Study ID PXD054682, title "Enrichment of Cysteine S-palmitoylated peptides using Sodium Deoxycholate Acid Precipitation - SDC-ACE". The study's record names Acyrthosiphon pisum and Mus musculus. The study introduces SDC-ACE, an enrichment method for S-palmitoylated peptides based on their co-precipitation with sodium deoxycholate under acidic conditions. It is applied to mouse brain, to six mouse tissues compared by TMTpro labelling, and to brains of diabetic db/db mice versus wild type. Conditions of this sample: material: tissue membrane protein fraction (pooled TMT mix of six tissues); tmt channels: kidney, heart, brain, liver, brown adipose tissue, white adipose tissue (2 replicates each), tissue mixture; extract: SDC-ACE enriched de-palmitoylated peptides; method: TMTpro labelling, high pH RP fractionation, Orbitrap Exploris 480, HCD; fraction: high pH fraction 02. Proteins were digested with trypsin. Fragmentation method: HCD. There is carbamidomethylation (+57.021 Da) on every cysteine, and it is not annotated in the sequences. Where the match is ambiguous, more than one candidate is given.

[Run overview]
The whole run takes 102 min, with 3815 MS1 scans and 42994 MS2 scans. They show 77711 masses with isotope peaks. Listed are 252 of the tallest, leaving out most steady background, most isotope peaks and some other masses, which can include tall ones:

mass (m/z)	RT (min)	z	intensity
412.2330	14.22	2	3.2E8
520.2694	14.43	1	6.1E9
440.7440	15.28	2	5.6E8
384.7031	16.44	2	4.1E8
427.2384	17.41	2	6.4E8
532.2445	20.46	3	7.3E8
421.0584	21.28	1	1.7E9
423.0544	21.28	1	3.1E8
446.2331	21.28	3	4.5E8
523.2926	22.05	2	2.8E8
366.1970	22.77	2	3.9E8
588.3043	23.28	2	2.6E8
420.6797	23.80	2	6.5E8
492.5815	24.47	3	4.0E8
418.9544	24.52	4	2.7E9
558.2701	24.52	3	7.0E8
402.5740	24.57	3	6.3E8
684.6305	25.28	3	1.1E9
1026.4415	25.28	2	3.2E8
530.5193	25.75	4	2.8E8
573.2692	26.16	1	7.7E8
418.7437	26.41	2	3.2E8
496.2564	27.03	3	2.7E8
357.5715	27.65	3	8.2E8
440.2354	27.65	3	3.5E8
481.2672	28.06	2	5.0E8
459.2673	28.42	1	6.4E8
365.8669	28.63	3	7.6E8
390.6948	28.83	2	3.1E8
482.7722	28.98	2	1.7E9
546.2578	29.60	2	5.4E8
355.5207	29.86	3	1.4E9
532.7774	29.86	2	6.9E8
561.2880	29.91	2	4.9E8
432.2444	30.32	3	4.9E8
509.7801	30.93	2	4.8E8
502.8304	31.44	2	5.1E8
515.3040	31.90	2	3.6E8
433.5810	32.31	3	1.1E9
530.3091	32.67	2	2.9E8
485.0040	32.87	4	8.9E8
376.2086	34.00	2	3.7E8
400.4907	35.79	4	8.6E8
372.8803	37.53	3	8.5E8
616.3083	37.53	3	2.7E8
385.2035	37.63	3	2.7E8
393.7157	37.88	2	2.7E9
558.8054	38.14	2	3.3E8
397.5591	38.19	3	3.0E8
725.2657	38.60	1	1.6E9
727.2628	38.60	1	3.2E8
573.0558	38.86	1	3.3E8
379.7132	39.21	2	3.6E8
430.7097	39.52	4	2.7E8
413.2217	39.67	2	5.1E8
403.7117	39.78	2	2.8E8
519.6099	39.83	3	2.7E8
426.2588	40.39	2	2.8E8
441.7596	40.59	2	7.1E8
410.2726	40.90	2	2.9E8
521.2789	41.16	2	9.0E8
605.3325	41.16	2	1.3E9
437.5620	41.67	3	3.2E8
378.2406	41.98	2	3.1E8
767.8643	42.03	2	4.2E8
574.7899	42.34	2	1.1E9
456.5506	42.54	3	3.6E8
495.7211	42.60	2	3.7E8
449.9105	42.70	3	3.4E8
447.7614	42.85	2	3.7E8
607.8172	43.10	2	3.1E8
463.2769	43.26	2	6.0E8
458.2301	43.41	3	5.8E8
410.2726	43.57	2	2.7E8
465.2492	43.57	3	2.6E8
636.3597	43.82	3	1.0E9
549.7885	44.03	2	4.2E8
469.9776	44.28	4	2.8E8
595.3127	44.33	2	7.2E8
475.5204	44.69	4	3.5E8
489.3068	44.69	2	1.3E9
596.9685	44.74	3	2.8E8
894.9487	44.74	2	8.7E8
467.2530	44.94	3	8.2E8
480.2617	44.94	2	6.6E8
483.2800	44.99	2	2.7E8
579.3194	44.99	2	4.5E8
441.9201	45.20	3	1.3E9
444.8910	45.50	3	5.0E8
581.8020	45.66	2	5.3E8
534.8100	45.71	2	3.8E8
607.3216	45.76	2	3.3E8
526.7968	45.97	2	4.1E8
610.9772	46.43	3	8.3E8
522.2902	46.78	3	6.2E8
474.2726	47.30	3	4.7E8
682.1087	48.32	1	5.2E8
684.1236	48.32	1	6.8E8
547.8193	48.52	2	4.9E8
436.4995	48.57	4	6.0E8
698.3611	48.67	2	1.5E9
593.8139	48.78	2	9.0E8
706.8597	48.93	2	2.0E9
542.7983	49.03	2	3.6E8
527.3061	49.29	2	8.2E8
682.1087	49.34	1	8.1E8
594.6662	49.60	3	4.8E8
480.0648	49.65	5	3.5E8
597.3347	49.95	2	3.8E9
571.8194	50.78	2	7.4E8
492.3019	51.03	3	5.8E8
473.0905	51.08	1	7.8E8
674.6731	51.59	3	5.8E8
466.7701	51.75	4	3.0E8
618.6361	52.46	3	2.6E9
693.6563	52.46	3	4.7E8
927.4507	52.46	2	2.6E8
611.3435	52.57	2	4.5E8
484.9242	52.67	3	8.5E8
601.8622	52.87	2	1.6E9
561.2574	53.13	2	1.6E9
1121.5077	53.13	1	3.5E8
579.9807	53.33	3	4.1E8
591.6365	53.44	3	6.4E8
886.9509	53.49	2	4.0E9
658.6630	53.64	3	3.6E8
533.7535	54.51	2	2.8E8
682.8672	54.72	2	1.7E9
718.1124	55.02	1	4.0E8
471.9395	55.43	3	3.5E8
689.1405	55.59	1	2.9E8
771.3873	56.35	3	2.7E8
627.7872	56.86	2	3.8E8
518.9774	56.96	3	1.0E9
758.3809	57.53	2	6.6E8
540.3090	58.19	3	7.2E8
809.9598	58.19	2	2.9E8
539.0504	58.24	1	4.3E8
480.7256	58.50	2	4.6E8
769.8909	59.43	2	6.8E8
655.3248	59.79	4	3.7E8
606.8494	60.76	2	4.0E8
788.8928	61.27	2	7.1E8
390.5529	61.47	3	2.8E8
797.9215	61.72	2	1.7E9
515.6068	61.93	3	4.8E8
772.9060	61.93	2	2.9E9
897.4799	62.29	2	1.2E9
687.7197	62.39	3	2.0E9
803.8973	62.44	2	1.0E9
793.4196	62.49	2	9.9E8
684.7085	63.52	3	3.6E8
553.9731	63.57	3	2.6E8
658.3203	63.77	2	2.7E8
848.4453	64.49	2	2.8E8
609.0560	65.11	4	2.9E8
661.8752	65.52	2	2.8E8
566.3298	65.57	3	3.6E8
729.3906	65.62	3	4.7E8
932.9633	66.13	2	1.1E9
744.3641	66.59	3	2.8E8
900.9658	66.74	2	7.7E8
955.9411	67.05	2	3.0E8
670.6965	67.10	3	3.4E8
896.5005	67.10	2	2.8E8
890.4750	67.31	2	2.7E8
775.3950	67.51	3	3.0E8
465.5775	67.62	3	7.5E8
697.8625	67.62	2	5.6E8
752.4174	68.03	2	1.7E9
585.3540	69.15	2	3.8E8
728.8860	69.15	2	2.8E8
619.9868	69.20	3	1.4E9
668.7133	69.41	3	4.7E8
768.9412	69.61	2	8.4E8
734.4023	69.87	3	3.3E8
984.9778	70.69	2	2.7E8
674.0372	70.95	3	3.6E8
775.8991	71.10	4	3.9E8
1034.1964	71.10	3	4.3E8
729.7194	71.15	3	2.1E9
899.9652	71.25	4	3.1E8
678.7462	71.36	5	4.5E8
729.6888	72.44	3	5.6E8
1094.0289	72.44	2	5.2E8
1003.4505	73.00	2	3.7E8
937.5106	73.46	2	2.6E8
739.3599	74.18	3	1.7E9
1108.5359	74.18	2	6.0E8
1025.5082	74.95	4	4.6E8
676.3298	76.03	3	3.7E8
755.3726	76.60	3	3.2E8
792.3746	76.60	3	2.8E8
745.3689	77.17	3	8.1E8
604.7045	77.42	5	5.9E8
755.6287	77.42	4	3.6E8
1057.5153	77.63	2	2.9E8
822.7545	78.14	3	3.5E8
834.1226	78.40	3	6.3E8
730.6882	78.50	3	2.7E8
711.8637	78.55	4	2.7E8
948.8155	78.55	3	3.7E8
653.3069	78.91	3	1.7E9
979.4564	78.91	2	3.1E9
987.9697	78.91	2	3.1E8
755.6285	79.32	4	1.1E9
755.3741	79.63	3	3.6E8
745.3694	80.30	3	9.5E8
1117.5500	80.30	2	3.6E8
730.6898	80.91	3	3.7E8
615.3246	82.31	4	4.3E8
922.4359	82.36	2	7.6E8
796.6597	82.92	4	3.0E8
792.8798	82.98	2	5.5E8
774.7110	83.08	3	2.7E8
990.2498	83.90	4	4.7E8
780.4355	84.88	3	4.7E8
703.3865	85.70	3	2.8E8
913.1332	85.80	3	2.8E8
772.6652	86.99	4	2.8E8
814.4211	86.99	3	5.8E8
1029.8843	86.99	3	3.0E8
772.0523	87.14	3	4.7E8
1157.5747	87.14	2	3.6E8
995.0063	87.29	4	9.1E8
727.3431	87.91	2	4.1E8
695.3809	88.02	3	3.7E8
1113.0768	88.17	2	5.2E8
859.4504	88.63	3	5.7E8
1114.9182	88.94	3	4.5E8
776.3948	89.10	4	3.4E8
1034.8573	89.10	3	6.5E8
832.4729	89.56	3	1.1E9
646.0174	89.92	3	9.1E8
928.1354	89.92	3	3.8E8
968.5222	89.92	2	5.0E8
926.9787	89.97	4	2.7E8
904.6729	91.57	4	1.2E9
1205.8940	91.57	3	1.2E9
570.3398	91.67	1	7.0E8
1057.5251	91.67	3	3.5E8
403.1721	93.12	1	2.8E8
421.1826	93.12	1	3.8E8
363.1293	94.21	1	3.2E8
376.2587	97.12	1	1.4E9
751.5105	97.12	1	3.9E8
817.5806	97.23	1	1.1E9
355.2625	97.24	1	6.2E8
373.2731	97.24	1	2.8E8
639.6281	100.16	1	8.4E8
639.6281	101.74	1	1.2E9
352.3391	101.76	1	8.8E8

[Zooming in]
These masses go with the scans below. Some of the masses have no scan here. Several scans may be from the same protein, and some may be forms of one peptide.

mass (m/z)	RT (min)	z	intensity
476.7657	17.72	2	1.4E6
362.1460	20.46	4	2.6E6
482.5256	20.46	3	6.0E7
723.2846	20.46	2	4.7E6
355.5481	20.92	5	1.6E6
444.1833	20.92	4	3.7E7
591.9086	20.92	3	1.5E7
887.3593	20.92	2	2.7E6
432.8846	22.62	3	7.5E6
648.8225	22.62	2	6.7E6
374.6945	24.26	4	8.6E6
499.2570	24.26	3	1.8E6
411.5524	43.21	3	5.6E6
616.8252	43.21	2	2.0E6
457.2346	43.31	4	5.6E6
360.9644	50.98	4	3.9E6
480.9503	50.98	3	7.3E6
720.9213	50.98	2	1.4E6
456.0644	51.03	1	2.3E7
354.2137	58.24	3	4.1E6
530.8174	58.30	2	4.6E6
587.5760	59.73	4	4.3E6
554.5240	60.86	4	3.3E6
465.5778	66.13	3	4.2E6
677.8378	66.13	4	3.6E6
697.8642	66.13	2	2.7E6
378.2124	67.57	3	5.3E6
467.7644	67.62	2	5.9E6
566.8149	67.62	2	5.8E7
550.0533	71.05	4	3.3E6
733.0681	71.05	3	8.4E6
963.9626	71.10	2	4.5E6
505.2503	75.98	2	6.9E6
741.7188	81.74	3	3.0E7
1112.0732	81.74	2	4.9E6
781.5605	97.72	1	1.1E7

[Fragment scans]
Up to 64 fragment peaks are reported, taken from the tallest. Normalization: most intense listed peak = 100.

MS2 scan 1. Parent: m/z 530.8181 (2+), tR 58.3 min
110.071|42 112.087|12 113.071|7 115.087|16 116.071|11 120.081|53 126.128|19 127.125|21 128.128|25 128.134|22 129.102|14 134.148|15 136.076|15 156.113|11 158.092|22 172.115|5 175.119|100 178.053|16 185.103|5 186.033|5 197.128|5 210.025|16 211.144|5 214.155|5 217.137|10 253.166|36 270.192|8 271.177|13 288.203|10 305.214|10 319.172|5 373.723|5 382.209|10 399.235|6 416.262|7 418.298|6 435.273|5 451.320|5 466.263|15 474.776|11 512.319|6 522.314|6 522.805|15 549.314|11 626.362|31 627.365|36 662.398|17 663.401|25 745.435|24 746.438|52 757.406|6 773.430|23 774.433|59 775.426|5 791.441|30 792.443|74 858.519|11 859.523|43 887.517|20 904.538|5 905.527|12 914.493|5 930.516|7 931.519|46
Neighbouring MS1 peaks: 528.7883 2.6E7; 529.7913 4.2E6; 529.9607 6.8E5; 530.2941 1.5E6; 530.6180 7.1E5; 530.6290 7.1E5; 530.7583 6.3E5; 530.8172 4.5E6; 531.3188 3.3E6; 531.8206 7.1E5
Candidate sequences: {"LRELNFLR": "near certain, 99%"}
Source protein: Peroxisomal acyl-coenzyme A oxidase 3 (Acox3, Q9EPL9)
Annotation: imm. R-NH3 (112.087), imm. F (120.081), y1-NH3 (158.092), y1 (175.119), b2-NH3 (253.166), b2 (270.192), y2-NH3 (271.177), y2 (288.203), b3-NH3 (382.209), b3 (399.235), y3 (435.273), b4 (512.319), y4 (549.314), b5 (626.362), y5 (662.398), a6 (745.435), b6 (773.430), y6 (791.441), y7-NH3 (930.516)

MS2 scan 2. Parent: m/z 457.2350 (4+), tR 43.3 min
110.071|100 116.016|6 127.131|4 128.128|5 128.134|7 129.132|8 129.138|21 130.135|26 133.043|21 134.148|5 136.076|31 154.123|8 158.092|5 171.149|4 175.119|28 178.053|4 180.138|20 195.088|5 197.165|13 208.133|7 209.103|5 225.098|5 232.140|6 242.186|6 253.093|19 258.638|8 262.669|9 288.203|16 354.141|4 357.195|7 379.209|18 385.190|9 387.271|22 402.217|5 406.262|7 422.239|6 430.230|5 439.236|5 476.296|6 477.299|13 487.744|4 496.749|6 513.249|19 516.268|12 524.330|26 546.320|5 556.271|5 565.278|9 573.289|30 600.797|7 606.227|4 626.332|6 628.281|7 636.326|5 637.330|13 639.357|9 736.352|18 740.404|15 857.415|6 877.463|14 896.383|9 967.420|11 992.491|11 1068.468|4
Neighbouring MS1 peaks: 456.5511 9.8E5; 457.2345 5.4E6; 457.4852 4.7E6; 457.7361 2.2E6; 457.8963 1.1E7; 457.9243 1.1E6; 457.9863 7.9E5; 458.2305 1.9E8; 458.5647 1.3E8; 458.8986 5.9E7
Candidate sequences: {"KPIYQKTACYGHFGR": "near certain, 99%"}
Source protein: S-adenosylmethionine synthase isoform type-1 (Mat1a, Q91X83)
Annotation: imm. H (110.071), imm. C(cam) (133.043), imm. Y (136.076), y1-NH3 (158.092), y1 (175.119), y2 (232.140), y4^2 (258.638), y3 (379.209), y4 (516.268), y5 (573.289), y6 (736.352), y7 (896.383), y8 (967.420), y9 (1068.468)

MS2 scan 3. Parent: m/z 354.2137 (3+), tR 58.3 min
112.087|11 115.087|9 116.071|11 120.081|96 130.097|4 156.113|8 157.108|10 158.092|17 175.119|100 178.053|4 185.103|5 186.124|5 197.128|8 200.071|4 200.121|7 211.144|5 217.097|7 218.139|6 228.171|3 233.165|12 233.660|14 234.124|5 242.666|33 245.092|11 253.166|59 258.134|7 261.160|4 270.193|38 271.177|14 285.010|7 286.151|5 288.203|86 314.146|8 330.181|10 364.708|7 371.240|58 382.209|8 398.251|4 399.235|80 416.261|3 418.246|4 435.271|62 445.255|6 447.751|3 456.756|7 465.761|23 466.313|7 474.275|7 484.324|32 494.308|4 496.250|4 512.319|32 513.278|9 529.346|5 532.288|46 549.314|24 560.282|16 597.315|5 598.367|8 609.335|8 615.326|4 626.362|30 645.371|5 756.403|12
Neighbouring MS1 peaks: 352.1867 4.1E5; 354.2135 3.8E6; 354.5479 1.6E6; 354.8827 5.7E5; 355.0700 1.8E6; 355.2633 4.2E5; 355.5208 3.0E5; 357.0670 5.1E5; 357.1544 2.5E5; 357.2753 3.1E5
Same neutral mass as scan 1, in a different charge state and at about the same time. Recurring here: that scan's b2, b3, b4, b5, y1, y2, y3 and y4.
Candidate sequences: {"LRELNFLR": "near certain, 99%"}
Source protein: Peroxisomal acyl-coenzyme A oxidase 3 (Acox3, Q9EPL9)
Annotation: imm. R-NH3 (112.087), imm. F (120.081), y1-H2O (157.108), y1-NH3 (158.092), y1 (175.119), b3^2 (200.121), y3^2 (218.139), internal-FL-CO (233.165), b2-NH3 (253.166), internal-FL (261.160), b2 (270.193), y2-NH3 (271.177), internal-RE (286.151), y2 (288.203), a3 (371.240), b3-NH3 (382.209), b3 (399.235), y3-NH3 (418.246), y3 (435.271), y7-NH3^2 (465.761), y7^2 (474.275), a4 (484.324), b4-H2O (494.308), b4 (512.319), internal-RELN (513.278), y4-NH3 (532.288), y4 (549.314), a5 (598.367), b5-NH3 (609.335), b5 (626.362), y5-NH3 (645.371), b6-NH3 (756.403)

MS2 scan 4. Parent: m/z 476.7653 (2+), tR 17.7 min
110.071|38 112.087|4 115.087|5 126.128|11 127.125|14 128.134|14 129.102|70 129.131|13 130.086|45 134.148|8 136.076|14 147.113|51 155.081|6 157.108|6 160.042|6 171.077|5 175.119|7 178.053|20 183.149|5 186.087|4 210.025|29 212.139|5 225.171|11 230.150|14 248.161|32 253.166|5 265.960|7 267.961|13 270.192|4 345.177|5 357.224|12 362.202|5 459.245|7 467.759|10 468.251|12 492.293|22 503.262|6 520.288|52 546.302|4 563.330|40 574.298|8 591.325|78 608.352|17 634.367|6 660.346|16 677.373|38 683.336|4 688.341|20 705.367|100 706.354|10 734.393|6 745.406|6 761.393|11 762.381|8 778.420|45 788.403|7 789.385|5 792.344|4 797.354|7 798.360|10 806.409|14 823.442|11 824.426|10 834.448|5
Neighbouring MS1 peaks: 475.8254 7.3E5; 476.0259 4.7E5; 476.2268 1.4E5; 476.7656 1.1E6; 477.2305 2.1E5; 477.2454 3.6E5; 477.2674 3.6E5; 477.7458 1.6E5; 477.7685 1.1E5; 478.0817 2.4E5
Candidate sequences: {"RISYANTK": "near certain, 99%"}
Source protein: Large ribosomal subunit protein uL4m (Mrpl4, Q9DCU6)
Annotation: imm. R-NH3 (112.087), y1-H2O (129.102), y1-NH3 (130.086), imm. Y (136.076), y1 (147.113), internal-AN (186.087), y2-H2O (230.150), y2 (248.161), b2-NH3 (253.166), b2 (270.192), y3-NH3 (345.177), b3 (357.224), y3 (362.202), parent-H2O^2 (467.759), parent-NH3^2 (468.251), a4 (492.293), b4-NH3 (503.262), b4 (520.288), a5 (563.330), b5-NH3 (574.298), b5 (591.325), a6 (677.373), y6 (683.336), b6-NH3 (688.341), b6 (705.367), a7 (778.420), b7-H2O (788.403), b7-NH3 (789.385), b7 (806.409)

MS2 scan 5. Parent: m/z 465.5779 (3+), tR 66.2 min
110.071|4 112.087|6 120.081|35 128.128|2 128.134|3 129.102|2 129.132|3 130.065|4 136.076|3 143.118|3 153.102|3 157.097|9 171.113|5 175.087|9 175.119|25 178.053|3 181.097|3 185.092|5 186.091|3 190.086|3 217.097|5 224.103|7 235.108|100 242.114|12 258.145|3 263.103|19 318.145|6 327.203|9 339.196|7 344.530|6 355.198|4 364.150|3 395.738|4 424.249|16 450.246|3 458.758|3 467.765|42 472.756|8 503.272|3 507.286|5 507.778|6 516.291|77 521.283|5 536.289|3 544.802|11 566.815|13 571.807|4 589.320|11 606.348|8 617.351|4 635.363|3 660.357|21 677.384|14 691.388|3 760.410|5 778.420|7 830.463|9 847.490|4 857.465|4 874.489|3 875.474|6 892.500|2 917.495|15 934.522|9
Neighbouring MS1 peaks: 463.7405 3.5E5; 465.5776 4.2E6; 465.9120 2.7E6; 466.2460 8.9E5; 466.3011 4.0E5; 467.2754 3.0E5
Candidate sequences: {"DFTPSGIAGAFRR": "near certain, 99%"}
Source protein: ATP synthase F(0) complex subunit f, mitochondrial (Atp5mf, P56135)
Annotation: imm. R-NH3 (112.087), imm. F (120.081), internal-GI-CO (143.118), internal-PS-CO (157.097), internal-GI (171.113), y1 (175.119), internal-PS (185.092), internal-PSG-H2O (224.103), a2 (235.108), internal-PSG (242.114), internal-SGI (258.145), b2 (263.103), y6^2 (339.196), y10^3 (344.530), internal-PSGI (355.198), b3 (364.150), y7^2 (395.738), y8^2 (424.249), y9-H2O^2 (458.758), y9^2 (467.765), y10-H2O^2 (507.286), y10-NH3^2 (507.778), y10^2 (516.291), y11^2 (566.815), y5-NH3 (589.320), y5 (606.348), y6-NH3 (660.357), y6 (677.384), y8-NH3 (830.463), y8 (847.490), y9-NH3 (917.495), y9 (934.522)

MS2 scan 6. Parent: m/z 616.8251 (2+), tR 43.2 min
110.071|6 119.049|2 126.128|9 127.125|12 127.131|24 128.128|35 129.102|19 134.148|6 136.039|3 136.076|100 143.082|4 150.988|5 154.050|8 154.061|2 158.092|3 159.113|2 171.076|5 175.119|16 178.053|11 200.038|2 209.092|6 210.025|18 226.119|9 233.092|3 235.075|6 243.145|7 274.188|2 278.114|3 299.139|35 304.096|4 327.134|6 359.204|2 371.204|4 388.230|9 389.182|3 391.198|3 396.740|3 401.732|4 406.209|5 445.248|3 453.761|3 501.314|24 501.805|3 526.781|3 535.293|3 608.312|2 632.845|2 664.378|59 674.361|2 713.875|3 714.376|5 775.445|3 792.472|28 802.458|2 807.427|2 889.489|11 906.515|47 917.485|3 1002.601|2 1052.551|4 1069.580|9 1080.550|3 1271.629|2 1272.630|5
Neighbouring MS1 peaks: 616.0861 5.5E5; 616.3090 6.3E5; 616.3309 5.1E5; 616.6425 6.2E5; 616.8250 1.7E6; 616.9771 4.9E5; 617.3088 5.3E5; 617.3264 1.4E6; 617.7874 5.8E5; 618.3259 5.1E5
Candidate sequences: {"YYNKYINVR": "near certain, 99%"}
Source protein: ATP synthase F(0) complex subunit f, mitochondrial (Atp5mf, P56135)
Annotation: imm. Y (136.076), y1-NH3 (158.092), y1 (175.119), internal-NK (243.145), y2 (274.188), internal-YN (278.114), a2 (299.139), b2 (327.134), y3-NH3 (371.204), y3 (388.230), internal-YIN (391.198), y6^2 (396.740), internal-YNK (406.209), y7-NH3^2 (445.248), y7^2 (453.761), y4 (501.314), y8-NH3^2 (526.781), y8^2 (535.293), parent-NH3^2 (608.312), y5 (664.378), y6-NH3 (775.445), y6 (792.472), y7-NH3 (889.489), y7 (906.515), y8-NH3 (1052.551), y8 (1069.580)

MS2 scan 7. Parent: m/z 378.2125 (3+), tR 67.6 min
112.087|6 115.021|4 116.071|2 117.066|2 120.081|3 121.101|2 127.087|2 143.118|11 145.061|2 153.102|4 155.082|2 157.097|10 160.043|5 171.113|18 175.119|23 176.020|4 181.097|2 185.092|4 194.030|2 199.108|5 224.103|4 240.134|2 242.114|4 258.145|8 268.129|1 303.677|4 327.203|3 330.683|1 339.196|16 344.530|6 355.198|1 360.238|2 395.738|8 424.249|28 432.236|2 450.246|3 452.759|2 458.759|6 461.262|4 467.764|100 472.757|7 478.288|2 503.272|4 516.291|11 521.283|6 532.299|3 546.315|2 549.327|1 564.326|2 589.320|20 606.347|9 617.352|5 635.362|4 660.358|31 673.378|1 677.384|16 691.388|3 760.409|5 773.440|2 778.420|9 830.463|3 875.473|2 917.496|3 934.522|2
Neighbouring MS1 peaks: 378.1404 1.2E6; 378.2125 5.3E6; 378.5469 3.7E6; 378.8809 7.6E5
Compared with scan 5, the neutral mass is about 262.10 Da lighter. Recurring here: scan 5's y6, y6^2, y7^2, y8^2, y9, y9^2, y10^2 and y10^3.
Candidate sequences: {"TPSGIAGAFRR": "near certain, 99%"}
Source protein: ATP synthase F(0) complex subunit f, mitochondrial (Atp5mf, P56135)
Annotation: imm. R-NH3 (112.087), internal-SG-CO (117.066), imm. F (120.081), internal-SG (145.061), internal-PS-CO (157.097), a2 (171.113), y1 (175.119), b2-H2O (181.097), internal-PS (185.092), b2 (199.108), internal-PSG-H2O (224.103), internal-PSG (242.114), a3 (258.145), b3-H2O (268.129), y5^2 (303.677), y6-NH3^2 (330.683), y6^2 (339.196), y10^3 (344.530), internal-PSGI (355.198), y7^2 (395.738), y8^2 (424.249), internal-GAFR (432.236), y9-H2O^2 (458.759), y3-NH3 (461.262), y9^2 (467.764), y3 (478.288), y10^2 (516.291), y4-NH3 (532.299), y4 (549.327), y5-NH3 (589.320), y5 (606.347), y6-NH3 (660.358), y6 (677.384), y7-NH3 (773.440), y8-NH3 (830.463), y9-NH3 (917.496), y9 (934.522)

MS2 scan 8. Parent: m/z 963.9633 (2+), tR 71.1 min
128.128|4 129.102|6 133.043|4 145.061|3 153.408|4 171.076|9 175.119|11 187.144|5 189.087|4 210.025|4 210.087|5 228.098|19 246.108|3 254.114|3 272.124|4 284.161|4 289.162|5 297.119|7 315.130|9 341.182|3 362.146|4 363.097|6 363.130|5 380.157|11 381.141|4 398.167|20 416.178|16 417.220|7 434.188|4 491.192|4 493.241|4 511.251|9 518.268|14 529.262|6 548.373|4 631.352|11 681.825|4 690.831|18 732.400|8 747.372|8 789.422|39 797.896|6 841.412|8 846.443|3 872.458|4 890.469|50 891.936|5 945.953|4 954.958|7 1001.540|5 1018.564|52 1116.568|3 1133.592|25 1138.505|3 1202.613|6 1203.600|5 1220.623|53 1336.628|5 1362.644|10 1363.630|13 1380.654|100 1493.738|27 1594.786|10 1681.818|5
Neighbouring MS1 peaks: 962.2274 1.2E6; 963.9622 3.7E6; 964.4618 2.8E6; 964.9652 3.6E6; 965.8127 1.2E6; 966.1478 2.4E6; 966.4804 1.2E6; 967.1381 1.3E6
Candidate sequences: {"GSTSTICSDKTGTLTQNR": "near certain, 99%"}
Source protein: Sodium/potassium-transporting ATPase subunit alpha-1 (Atp1a1, Q8VDN2) (or a close relative)
Annotation: imm. C(cam) (133.043), b2 (145.061), internal-ST-H2O (171.076), y1 (175.119), internal-ST (189.087), b3-H2O (228.098), b3 (246.108), y2 (289.162), b4-H2O (315.130), internal-CSD (363.097), b5-H2O (416.178), y3 (417.220), b5 (434.188), internal-CSDK (491.192), y4 (518.268), b6-H2O (529.262), y5 (631.352), y12-H2O^2 (681.825), y12^2 (690.831), y6 (732.400), y13^2 (747.372), y7 (789.422), y14^2 (797.896), y15^2 (841.412), y8-H2O (872.458), y8 (890.469), y16^2 (891.936), parent-H2O^2 (954.958), y9-NH3 (1001.540), y9 (1018.564), y10-NH3 (1116.568), y10 (1133.592), b11 (1138.505), y11-H2O (1202.613), y11-NH3 (1203.600), y11 (1220.623), y12-H2O (1362.644), y12-NH3 (1363.630), y12 (1380.654), y13 (1493.738), y14 (1594.786), y15 (1681.818)

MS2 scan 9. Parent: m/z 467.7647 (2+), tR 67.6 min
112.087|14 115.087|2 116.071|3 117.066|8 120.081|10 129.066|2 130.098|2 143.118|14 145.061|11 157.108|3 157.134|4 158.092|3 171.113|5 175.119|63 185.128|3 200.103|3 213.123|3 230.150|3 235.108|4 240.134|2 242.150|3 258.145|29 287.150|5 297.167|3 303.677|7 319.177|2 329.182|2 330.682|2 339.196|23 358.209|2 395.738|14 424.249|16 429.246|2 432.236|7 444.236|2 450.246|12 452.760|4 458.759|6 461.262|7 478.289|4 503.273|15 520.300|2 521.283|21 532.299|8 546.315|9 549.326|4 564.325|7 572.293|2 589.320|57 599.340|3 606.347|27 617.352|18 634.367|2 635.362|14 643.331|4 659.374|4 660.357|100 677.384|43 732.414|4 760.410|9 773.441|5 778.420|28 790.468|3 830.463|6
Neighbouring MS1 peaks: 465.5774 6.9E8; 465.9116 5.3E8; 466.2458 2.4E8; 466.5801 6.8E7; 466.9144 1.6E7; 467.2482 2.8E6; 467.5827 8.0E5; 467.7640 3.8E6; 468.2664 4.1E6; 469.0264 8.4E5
Compared with scan 7, this peptide measures about 198.10 Da lighter. Recurring here: that scan's y3, y4, y5, y5^2, y6, y6^2, y7^2 and y8^2.
Candidate sequences: {"SGIAGAFRR": "near certain, 99%"}
Source protein: ATP synthase F(0) complex subunit f, mitochondrial (Atp5mf, P56135)
Annotation: imm. R-NH3 (112.087), a2 (117.066), imm. F (120.081), internal-AG (129.066), internal-GI-CO (143.118), b2 (145.061), y1-H2O (157.108), internal-IA-CO (157.134), y1-NH3 (158.092), internal-GI (171.113), y1 (175.119), internal-IA (185.128), internal-AGA (200.103), a3 (230.150), b3-H2O (240.134), internal-GIA (242.150), b3 (258.145), y5^2 (303.677), b4 (329.182), y6-NH3^2 (330.682), y6^2 (339.196), y7^2 (395.738), y8^2 (424.249), internal-GAFR (432.236), parent-H2O^2 (458.759), y3-NH3 (461.262), y3 (478.289), y4-NH3 (532.299), y4 (549.326), y5-NH3 (589.320), y5 (606.347), y6-NH3 (660.357), y6 (677.384), a8 (732.414), b8 (760.410), y7-NH3 (773.441), y7 (790.468), y8-NH3 (830.463)

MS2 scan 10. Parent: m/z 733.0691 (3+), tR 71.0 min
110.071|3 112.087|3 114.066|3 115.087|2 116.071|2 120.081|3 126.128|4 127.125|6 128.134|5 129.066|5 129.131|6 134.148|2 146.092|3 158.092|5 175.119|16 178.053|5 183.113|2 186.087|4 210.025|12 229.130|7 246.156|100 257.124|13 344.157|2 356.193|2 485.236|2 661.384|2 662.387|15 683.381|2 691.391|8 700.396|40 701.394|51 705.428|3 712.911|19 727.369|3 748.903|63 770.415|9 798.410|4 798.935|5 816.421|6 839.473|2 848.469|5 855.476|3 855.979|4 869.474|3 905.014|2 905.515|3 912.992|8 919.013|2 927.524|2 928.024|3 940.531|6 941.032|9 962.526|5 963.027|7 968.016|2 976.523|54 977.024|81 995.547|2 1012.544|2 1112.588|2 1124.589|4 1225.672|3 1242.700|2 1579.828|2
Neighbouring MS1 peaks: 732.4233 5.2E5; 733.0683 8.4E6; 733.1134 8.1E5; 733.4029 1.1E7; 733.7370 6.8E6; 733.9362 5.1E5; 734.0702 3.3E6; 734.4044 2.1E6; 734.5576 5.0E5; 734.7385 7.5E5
Candidate sequences: {"AGQVEVVRCLLRN[+0.9840]GALVDAR": "near certain, 99%"}
Source protein: Ankyrin-2 (Ank2, Q8C8R3)
Annotation: imm. R-NH3 (112.087), b2 (129.066), y1-NH3 (158.092), y1 (175.119), internal-GQ (186.087), a3 (229.130), y2 (246.156), b3 (257.124), y3-NH3 (344.157), b4 (356.193), b5 (485.236), b12^2 (691.391), y7 (701.394), b13^2 (748.903), y8-H2O (798.410), y14-NH3^2 (798.935), y8 (816.421), b8 (839.473), y15-NH3^2 (848.469), b16^2 (869.474), y16-NH3^2 (912.992), b17^2 (919.013), y17-NH3^2 (962.526), y17-NH3^2 M+1 (963.027), b18-NH3^2 (968.016), b18^2 (976.523), b18^2 M+1 (977.024), b10 (1112.588), b11 (1225.672)

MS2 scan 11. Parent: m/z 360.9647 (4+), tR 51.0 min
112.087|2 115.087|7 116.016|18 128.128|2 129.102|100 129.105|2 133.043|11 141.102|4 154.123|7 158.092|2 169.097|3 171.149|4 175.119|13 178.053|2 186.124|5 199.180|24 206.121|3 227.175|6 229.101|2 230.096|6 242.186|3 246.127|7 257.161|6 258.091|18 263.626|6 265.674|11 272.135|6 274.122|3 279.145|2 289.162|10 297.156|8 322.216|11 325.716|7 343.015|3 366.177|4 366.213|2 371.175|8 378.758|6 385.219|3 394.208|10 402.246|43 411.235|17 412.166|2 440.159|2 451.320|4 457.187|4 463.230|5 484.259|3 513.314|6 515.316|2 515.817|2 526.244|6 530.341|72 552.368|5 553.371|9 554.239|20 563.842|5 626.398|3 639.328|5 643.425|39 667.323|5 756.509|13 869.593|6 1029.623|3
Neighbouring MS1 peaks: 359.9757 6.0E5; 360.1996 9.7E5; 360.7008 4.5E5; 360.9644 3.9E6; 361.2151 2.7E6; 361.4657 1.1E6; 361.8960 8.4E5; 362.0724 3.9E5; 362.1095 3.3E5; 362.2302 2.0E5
Candidate sequences: {"EGKPCIIIKLNR": "near certain, 99%"}
Source protein: Sodium/potassium-transporting ATPase subunit beta-1 (Atp1b1, P14094)
Annotation: imm. R-NH3 (112.087), imm. C(cam) (133.043), y1-NH3 (158.092), y1 (175.119), internal-GK (186.124), internal-II-CO (199.180), internal-II (227.175), internal-PC-CO (230.096), internal-IK (242.186), internal-CI-CO (246.127), y4-NH3^2 (257.161), internal-PC (258.091), y4^2 (265.674), y2-NH3 (272.135), internal-CI (274.122), y2 (289.162), b3-H2O (297.156), y5^2 (322.216), internal-PCI (371.175), y6^2 (378.758), y3-NH3 (385.219), b4-H2O (394.208), y3 (402.246), internal-PCII (484.259), y4-NH3 (513.314), y8^2 (515.316), y8^2 M+1 (515.817), y4 (530.341), b5-H2O (554.239), y9^2 (563.842), y5-NH3 (626.398), y5 (643.425), b6-H2O (667.323), y6 (756.509), y7 (869.593), y8 (1029.623)

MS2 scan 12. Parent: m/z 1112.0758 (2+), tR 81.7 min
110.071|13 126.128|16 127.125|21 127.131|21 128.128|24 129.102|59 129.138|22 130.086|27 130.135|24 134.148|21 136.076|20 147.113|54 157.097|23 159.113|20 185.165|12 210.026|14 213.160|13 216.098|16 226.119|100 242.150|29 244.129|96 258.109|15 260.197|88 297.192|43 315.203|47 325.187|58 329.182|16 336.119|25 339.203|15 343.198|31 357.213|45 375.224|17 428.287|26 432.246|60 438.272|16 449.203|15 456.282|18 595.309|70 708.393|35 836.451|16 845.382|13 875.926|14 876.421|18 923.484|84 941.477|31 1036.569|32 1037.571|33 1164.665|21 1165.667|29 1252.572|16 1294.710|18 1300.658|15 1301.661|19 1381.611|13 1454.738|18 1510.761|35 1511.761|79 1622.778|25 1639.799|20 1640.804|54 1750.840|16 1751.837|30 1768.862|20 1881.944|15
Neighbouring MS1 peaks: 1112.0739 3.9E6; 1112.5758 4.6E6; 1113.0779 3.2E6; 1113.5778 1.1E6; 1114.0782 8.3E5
Candidate sequences: {"VGSVLQEGCEKISQLYGDLK": "near certain, 99%"}
Source protein: Succinate dehydrogenase [ubiquinone] flavoprotein subunit, mitochondrial (Sdha, Q8K2B3)
Annotation: a2 (129.102), y1-NH3 (130.086), imm. Y (136.076), y1 (147.113), b2 (157.097), internal-VL-CO (185.165), internal-VL (213.160), internal-SQ (216.098), b3-H2O (226.119), internal-LQ (242.150), b3 (244.129), internal-QE (258.109), y2 (260.197), a4 (315.203), b4-H2O (325.187), internal-ISQ (329.182), internal-YGD (336.119), b4 (343.198), y3-H2O (357.213), y3 (375.224), a5 (428.287), y4 (432.246), b5-H2O (438.272), internal-LYGD (449.203), b5 (456.282), y5 (595.309), y6 (708.393), y7 (836.451), y15-NH3^2 (875.926), y15-NH3^2 M+1 (876.421), y8 (923.484), y9 (1036.569), y9 M+1 (1037.571), y10 (1164.665), y10 M+1 (1165.667), b12 (1300.658), b12 M+1 (1301.661), y13 (1510.761), y14-NH3 (1622.778), y14 (1639.799), y15-NH3 (1750.840), y15-NH3 M+1 (1751.837)

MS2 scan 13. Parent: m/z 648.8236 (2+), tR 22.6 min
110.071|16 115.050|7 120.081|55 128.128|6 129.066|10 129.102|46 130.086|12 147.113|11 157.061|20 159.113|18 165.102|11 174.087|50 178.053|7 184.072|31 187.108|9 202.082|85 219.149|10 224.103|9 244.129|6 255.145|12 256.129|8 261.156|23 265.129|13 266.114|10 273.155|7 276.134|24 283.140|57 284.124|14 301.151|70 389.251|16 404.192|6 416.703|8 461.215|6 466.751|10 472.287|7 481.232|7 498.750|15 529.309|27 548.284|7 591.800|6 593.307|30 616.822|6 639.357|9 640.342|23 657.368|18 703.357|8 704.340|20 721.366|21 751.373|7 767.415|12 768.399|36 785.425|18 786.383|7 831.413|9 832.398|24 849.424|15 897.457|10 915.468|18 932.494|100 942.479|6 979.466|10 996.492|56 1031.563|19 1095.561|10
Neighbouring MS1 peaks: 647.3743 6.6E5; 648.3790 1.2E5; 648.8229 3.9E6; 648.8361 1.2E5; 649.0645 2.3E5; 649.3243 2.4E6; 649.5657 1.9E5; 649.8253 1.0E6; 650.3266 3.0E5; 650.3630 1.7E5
Candidate sequences: {"NSVFQQGM[+15.9949]KNK": "near certain, 99%"}
Source protein: Sodium/potassium-transporting ATPase subunit alpha-1 (Atp1a1, Q8VDN2) (or a close relative)
Annotation: imm. F (120.081), y1-H2O (129.102), y1-NH3 (130.086), y1 (147.113), internal-SV-CO (159.113), a2 (174.087), b2-H2O (184.072), internal-SV (187.108), b2 (202.082), y2-NH3 (244.129), y2 (261.156), a3 (273.155), internal-FQ (276.134), b3-H2O (283.140), b3-NH3 (284.124), b3 (301.151), y3 (389.251), internal-FQQ (404.192), y7-NH3^2 (416.703), internal-FQQG (461.215), y8-CH4SO^2 (466.751), y4-CH4SO (472.287), y8^2 (498.750), y5-CH4SO (529.309), y9^2 (548.284), y10^2 (591.800), y5 (593.307), parent-CH4SO^2 (616.822), y6-CH4SO (657.368), b6 (704.340), y6 (721.366), y7-CH4SO (785.425), y7-NH3 (832.398), y7 (849.424), y8-CH4SO (932.494), y8-NH3 (979.466), y8 (996.492), y9-CH4SO (1031.563), y9 (1095.561)

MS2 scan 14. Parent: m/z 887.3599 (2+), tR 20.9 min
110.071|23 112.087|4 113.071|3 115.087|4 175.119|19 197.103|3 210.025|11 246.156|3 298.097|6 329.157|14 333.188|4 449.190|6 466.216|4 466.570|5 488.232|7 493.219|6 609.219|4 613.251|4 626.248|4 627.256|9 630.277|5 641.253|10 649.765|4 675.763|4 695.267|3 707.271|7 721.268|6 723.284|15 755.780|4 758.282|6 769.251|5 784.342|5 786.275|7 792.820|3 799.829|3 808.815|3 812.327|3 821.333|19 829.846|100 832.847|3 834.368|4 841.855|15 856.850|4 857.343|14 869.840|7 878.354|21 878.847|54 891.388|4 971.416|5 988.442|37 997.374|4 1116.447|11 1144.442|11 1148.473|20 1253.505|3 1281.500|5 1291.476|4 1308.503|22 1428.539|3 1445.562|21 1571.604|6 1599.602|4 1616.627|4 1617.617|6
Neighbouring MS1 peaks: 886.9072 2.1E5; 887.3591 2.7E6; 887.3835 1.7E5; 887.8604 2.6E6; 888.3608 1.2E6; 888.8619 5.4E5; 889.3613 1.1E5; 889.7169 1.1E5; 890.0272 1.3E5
Candidate sequences: {"DGRHCCPGGFHCSAR": "near certain, 99%"}
Source protein: Progranulin (Grn, P28798)
Annotation: imm. H (110.071), imm. R-NH3 (112.087), y1 (175.119), y2 (246.156), internal-HC (298.097), b3 (329.157), y3 (333.188), b4-NH3 (449.190), b4 (466.216), y4 (493.219), b5-NH3 (609.219), y5-NH3 (613.251), b5 (626.248), y5 (630.277), b11^2 (641.253), b12^2 (721.268), y12^2 (723.284), b13-H2O^2 (755.780), a6 (758.282), b6-NH3 (769.251), b6 (786.275), y13-NH3^2 (792.820), y14-NH3^2 (821.333), y14^2 (829.846), y7 (834.368), parent-H2O^2 (878.354), parent-NH3^2 (878.847), y8 (891.388), y9-NH3 (971.416), y9 (988.442), b9 (997.374), a10 (1116.447), b10 (1144.442), y10 (1148.473), a11 (1253.505), b11 (1281.500), y11-NH3 (1291.476), y11 (1308.503), y12-NH3 (1428.539), y12 (1445.562), a14 (1571.604), b14 (1599.602)

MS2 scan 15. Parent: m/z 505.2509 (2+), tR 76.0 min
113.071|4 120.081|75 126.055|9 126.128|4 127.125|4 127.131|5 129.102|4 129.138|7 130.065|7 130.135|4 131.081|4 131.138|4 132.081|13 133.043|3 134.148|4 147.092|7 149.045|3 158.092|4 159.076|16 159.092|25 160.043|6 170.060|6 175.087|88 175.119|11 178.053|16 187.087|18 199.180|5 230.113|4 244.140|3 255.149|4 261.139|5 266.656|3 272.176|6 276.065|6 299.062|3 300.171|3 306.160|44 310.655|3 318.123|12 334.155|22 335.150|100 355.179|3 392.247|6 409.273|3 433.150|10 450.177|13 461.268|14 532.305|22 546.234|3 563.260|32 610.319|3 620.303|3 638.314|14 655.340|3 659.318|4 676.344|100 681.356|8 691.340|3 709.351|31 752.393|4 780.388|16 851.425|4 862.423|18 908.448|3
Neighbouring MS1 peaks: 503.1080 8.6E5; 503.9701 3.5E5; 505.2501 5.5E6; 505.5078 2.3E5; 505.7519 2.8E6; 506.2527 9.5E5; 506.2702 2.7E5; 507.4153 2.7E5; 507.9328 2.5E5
Candidate sequences: {"FWLIDCR": "near certain, 99%"}
Source protein: Ankyrin-2 (Ank2, Q8C8R3)
Annotation: imm. F (120.081), imm. C(cam) (133.043), y1-NH3 (158.092), imm. W (159.092), y1 (175.119), internal-WL-CO (272.176), internal-DC (276.065), internal-WL (300.171), a2 (306.160), y2-NH3 (318.123), b2 (334.155), y2 (335.150), y3-NH3 (433.150), y3 (450.177), y4-NH3 (546.234), y4 (563.260), y5-NH3 (659.318), y5 (676.344), y6 (862.423)

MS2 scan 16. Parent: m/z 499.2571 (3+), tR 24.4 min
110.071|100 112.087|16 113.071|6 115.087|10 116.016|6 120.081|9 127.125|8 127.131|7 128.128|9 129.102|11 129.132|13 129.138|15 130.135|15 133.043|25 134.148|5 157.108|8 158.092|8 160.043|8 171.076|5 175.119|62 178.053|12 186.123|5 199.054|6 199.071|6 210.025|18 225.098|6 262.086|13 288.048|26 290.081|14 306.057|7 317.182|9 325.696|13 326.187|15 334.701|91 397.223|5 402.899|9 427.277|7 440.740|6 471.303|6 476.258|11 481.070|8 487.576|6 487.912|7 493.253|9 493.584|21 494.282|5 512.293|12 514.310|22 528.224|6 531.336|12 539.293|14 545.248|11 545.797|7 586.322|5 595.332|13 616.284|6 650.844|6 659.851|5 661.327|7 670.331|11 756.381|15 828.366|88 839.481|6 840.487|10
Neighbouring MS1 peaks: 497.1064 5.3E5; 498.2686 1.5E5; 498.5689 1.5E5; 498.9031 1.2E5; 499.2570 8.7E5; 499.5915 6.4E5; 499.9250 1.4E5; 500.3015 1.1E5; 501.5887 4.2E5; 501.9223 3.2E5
Candidate sequences: {"CEVRAPDHSLRR": "near certain, 99%"}
Source protein: Tubulin-folding cofactor B (Tbcb, Q9D1E6)
Annotation: imm. H (110.071), imm. R-NH3 (112.087), a1 (133.043), y1-H2O (157.108), y1-NH3 (158.092), y1 (175.119), internal-HS (225.098), a2 (262.086), b2 (290.081), y5-H2O^2 (325.696), y5-NH3^2 (326.187), y5^2 (334.701), y10^3 (402.899), y3-NH3 (427.277), y7^2 (440.740), y8^2 (476.258), parent-H2O^3 (493.253), parent-NH3^3 (493.584), internal-HSLR (494.282), y4-NH3 (514.310), b4-NH3 (528.224), y4 (531.336), b4 (545.248), y9-NH3^2 (545.797), y10-NH3^2 (595.332), b5 (616.284), y11-NH3^2 (659.851), b11^2 (661.327), b7 (828.366)

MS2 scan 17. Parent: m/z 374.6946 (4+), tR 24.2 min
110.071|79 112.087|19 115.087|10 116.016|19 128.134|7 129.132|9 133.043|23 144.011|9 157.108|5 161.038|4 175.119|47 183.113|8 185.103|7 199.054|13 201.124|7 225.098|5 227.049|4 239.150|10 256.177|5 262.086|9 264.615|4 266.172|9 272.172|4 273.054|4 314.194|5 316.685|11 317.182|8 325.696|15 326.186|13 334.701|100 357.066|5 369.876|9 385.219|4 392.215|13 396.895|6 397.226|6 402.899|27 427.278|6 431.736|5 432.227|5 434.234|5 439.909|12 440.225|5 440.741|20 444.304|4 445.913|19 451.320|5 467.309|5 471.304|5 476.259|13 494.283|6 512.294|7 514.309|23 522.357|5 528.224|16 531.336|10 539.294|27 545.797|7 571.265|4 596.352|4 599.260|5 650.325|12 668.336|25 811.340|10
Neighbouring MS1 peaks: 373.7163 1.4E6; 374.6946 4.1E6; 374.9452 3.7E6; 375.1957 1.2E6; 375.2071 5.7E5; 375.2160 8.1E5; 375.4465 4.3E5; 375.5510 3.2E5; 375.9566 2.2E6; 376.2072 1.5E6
The same neutral mass as scan 16, in a different charge state and at about the same time. The peaks in common include that scan's y1, y4, y5^2, y7^2, y8^2 and y10^3.
Candidate sequences: {"CEVRAPDHSLRR": "near certain, 99%"}
Source protein: Tubulin-folding cofactor B (Tbcb, Q9D1E6)
Annotation: imm. H (110.071), imm. R-NH3 (112.087), a1 (133.043), y1-H2O (157.108), y1 (175.119), internal-SL-H2O (183.113), internal-SL (201.124), internal-HS (225.098), internal-VR (256.177), a2 (262.086), b4-NH3^2 (264.615), y4^2 (266.172), y2-NH3 (314.194), y5-H2O^2 (325.696), y5-NH3^2 (326.186), y5^2 (334.701), y9^3 (369.876), internal-EVR (385.219), y6^2 (392.215), y10^3 (402.899), y3-NH3 (427.278), y7-H2O^2 (431.736), y7-NH3^2 (432.227), internal-RAPD (440.225), y7^2 (440.741), y3 (444.304), y11^3 (445.913), y8^2 (476.259), internal-HSLR (494.283), y4-NH3 (514.309), b4-NH3 (528.224), y4 (531.336), y9-NH3^2 (545.797), b5-NH3 (599.260), b7-NH3 (811.340)

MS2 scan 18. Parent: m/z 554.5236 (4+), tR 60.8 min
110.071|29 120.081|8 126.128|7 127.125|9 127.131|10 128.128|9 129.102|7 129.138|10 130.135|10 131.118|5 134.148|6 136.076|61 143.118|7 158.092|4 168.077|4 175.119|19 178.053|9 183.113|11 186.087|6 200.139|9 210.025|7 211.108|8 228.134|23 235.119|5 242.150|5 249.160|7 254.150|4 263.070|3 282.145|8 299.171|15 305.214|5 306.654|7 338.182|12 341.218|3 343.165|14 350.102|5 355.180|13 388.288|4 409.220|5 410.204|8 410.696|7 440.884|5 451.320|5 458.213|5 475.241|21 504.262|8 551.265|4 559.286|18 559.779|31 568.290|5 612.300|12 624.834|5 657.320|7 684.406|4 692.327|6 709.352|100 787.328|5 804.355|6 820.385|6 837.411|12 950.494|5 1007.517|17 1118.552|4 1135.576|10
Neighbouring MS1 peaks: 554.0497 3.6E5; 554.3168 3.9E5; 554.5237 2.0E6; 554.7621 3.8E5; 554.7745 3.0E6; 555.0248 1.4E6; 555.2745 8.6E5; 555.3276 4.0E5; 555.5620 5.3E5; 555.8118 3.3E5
Candidate sequences: {"LNLNSDM[+15.9949]YIQGLQPHHYR": "near certain, 99%"}
Source protein: Carbonic anhydrase 12 (Ca12, Q8CI85)
Annotation: imm. H (110.071), imm. Y (136.076), y1-NH3 (158.092), y1 (175.119), internal-QG (186.087), a2 (200.139), b2-NH3 (211.108), b2 (228.134), internal-PH (235.119), internal-IQ (242.150), internal-DM[+15.9949] (263.070), internal-IQG (299.171), y4^2 (306.654), y2 (338.182), b3 (341.218), internal-SDM[+15.9949] (350.102), y5^2 (355.180), y6-NH3^2 (410.696), y3-NH3 (458.213), y3 (475.241), y8^2 (504.262), y9-NH3^2 (559.779), y9^2 (568.290), y4 (612.300), y10^2 (624.834), b6 (657.320), y5-NH3 (692.327), y5 (709.352), b7-NH3 (787.328), b7 (804.355), y6-NH3 (820.385), y6 (837.411), y7 (950.494), y8 (1007.517), y9-NH3 (1118.552), y9 (1135.576)

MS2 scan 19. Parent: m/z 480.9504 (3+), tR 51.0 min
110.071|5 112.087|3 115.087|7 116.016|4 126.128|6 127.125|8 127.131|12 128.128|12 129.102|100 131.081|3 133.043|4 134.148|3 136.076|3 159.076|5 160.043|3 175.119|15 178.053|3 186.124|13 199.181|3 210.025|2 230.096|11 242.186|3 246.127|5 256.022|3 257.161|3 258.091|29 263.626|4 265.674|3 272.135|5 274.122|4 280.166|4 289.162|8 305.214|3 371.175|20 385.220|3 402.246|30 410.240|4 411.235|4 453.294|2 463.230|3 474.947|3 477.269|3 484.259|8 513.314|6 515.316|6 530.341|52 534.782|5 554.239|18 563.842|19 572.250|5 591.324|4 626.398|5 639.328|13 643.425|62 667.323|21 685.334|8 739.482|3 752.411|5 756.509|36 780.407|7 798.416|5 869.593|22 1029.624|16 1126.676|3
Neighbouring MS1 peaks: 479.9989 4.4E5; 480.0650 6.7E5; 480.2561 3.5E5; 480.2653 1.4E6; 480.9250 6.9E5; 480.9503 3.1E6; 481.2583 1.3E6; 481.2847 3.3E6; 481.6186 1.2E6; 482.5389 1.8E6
The same neutral mass as scan 11, at another charge and at about the same time. The peaks in common include that scan's y4, y4^2, y5, y6, y7, y8, y8^2 and y9^2.
Candidate sequences: {"EGKPCIIIKLNR": "near certain, 99%"}
Source protein: Sodium/potassium-transporting ATPase subunit beta-1 (Atp1b1, P14094)
Annotation: imm. R-NH3 (112.087), imm. C(cam) (133.043), a2 (159.076), y1 (175.119), internal-GK (186.124), internal-PC-CO (230.096), internal-IK (242.186), internal-CI-CO (246.127), y4-NH3^2 (257.161), internal-PC (258.091), y4^2 (265.674), y2-NH3 (272.135), internal-CI (274.122), y2 (289.162), internal-PCI (371.175), y3-NH3 (385.220), y3 (402.246), parent-H2O^3 (474.947), internal-PCII (484.259), y4-NH3 (513.314), y8^2 (515.316), y4 (530.341), b5-H2O (554.239), y9^2 (563.842), b5 (572.250), y5-NH3 (626.398), y5 (643.425), b6-H2O (667.323), b6 (685.334), y6-NH3 (739.482), y6 (756.509), b7-H2O (780.407), b7 (798.416), y7 (869.593), y8 (1029.624), y9 (1126.676)

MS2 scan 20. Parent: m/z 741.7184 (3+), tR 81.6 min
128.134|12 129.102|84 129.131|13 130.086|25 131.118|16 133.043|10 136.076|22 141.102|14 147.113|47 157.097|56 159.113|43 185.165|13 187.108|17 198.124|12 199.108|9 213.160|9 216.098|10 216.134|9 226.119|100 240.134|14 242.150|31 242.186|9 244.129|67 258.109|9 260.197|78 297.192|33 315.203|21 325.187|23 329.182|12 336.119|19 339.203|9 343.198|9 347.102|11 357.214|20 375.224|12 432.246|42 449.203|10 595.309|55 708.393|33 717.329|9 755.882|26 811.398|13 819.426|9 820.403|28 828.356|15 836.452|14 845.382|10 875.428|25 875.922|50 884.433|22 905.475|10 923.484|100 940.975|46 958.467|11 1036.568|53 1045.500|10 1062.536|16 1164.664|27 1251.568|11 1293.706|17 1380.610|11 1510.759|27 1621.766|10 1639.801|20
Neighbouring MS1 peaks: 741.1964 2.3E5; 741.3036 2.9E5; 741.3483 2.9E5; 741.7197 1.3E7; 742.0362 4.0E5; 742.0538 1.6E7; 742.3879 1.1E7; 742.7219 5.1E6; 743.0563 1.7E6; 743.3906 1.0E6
Same neutral mass as scan 12, at another charge and at about the same time. Recurring here: scan 12's y5, y6, y7, y8, y9, y10, y13 and y14.
Candidate sequences: {"VGSVLQEGCEKISQLYGDLK": "near certain, 99%"}
Source protein: Succinate dehydrogenase [ubiquinone] flavoprotein subunit, mitochondrial (Sdha, Q8K2B3)
Annotation: a2 (129.102), y1-NH3 (130.086), imm. C(cam) (133.043), imm. Y (136.076), y1 (147.113), b2 (157.097), internal-SV-CO (159.113), internal-VL-CO (185.165), internal-SV (187.108), internal-VL (213.160), internal-SQ (216.098), a3 (216.134), b3-H2O (226.119), internal-LQ (242.150), y2-H2O (242.186), b3 (244.129), internal-QE (258.109), y2 (260.197), a4 (315.203), b4-H2O (325.187), internal-ISQ (329.182), internal-YGD (336.119), b4 (343.198), internal-EGC (347.102), y3-H2O (357.214), y3 (375.224), y4 (432.246), internal-LYGD (449.203), y5 (595.309), y6 (708.393), y13^2 (755.882), y14-H2O^2 (811.398), y7-NH3 (819.426), y14^2 (820.403), y7 (836.452), y15-H2O^2 (875.428), y15-NH3^2 (875.922), y15^2 (884.433), y8-H2O (905.475), y8 (923.484), y16^2 (940.975), y9 (1036.568), y19^2 (1062.536), y10 (1164.664), y11 (1293.706), y13 (1510.759), y14 (1639.801)

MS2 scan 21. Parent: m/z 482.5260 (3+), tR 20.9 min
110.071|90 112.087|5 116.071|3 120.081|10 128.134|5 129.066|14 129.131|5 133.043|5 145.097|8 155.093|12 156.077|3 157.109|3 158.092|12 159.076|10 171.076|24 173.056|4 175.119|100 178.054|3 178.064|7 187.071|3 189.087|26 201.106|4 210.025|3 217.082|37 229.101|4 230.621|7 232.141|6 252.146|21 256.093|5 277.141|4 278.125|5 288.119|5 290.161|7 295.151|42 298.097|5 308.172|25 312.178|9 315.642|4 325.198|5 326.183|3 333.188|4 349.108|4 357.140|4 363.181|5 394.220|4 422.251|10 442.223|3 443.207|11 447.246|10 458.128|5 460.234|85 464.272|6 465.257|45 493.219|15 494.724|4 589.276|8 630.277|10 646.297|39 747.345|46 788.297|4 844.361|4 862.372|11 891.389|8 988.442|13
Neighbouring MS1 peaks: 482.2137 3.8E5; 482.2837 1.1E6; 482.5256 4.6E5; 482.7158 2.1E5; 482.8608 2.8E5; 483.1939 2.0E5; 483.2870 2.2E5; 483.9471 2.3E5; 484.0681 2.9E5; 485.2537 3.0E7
Compared with scan 14, this peptide measures about 328.15 Da lighter. The peaks in common include scan 14's y1, y3, y4, y5, y8 and y9. Shifted by that mass: scan 14's b5 to 298.097 (b2 here), b6 to 458.128 (b3 here).
Candidate sequences: {"HCCPGGFHCSAR": "near certain, 99%"}
Source protein: Progranulin (Grn, P28798)
Annotation: imm. H (110.071), imm. R-NH3 (112.087), imm. F (120.081), imm. C(cam) (133.043), y1-H2O (157.109), y1-NH3 (158.092), y1 (175.119), b2 (298.097), y5^2 (315.642), y3 (333.188), b3 (458.128), y4 (493.219), y9^2 (494.724), y5 (630.277), y8 (891.389), y9 (988.442)

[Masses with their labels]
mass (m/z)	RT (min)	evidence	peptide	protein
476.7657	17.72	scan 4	RISYANTK	Mrpl4
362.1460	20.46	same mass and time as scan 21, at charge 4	HCCPGGFHCSAR	Grn
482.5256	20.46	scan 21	HCCPGGFHCSAR	Grn
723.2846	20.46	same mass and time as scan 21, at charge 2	HCCPGGFHCSAR	Grn
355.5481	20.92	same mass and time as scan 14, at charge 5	DGRHCCPGGFHCSAR	Grn
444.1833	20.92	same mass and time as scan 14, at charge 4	DGRHCCPGGFHCSAR	Grn
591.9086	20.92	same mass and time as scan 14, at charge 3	DGRHCCPGGFHCSAR	Grn
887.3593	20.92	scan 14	DGRHCCPGGFHCSAR	Grn
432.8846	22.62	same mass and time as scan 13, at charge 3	NSVFQQGM[+15.9949]KNK	Atp1a1 (or a close relative)
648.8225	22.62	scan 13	NSVFQQGM[+15.9949]KNK	Atp1a1 (or a close relative)
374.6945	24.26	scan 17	CEVRAPDHSLRR	Tbcb
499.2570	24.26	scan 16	CEVRAPDHSLRR	Tbcb
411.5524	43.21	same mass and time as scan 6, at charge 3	YYNKYINVR	Atp5mf
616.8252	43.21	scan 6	YYNKYINVR	Atp5mf
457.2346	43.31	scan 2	KPIYQKTACYGHFGR	Mat1a
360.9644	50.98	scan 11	EGKPCIIIKLNR	Atp1b1
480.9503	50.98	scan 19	EGKPCIIIKLNR	Atp1b1
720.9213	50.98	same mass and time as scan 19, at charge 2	EGKPCIIIKLNR	Atp1b1
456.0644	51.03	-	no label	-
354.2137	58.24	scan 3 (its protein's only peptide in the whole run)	LRELNFLR	Acox3 (rests on one peptide)
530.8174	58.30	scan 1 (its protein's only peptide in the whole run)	LRELNFLR	Acox3 (rests on one peptide)
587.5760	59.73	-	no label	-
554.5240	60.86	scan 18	LNLNSDM[+15.9949]YIQGLQPHHYR	Ca12
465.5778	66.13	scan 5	DFTPSGIAGAFRR	Atp5mf
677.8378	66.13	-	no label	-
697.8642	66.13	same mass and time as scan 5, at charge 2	DFTPSGIAGAFRR	Atp5mf
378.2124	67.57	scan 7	TPSGIAGAFRR	Atp5mf
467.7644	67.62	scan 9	SGIAGAFRR	Atp5mf
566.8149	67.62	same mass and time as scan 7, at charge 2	TPSGIAGAFRR	Atp5mf
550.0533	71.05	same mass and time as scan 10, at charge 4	AGQVEVVRCLLRN[+0.9840]GALVDAR	Ank2
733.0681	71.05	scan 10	AGQVEVVRCLLRN[+0.9840]GALVDAR	Ank2
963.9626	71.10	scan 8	GSTSTICSDKTGTLTQNR	Atp1a1 (or a close relative)
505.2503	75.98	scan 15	FWLIDCR	Ank2
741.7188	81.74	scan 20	VGSVLQEGCEKISQLYGDLK	Sdha
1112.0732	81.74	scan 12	VGSVLQEGCEKISQLYGDLK	Sdha
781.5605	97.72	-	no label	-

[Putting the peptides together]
- Scans 5, 6, 7 and 9: 4 peptides of ATP synthase F(0) complex subunit f, mitochondrial (Atp5mf, P56135). These scans cover residues 28-40 and 45-53 of its 88 residues.
- Scans 8 and 13: 2 peptides of Sodium/potassium-transporting ATPase subunit alpha-1 (Atp1a1, Q8VDN2). These scans cover residues 368-385 and 942-952 of its 1023 residues. Each could also come from a close relative.
- Scans 10 and 15: 2 peptides of Ankyrin-2 (Ank2, Q8C8R3). These scans cover residues 474-493 and 1266-1272 of its 3898 residues.
- Scans 14 and 21: 2 peptides of Progranulin (Grn, P28798). These scans cover residues 550-564 of its 589 residues.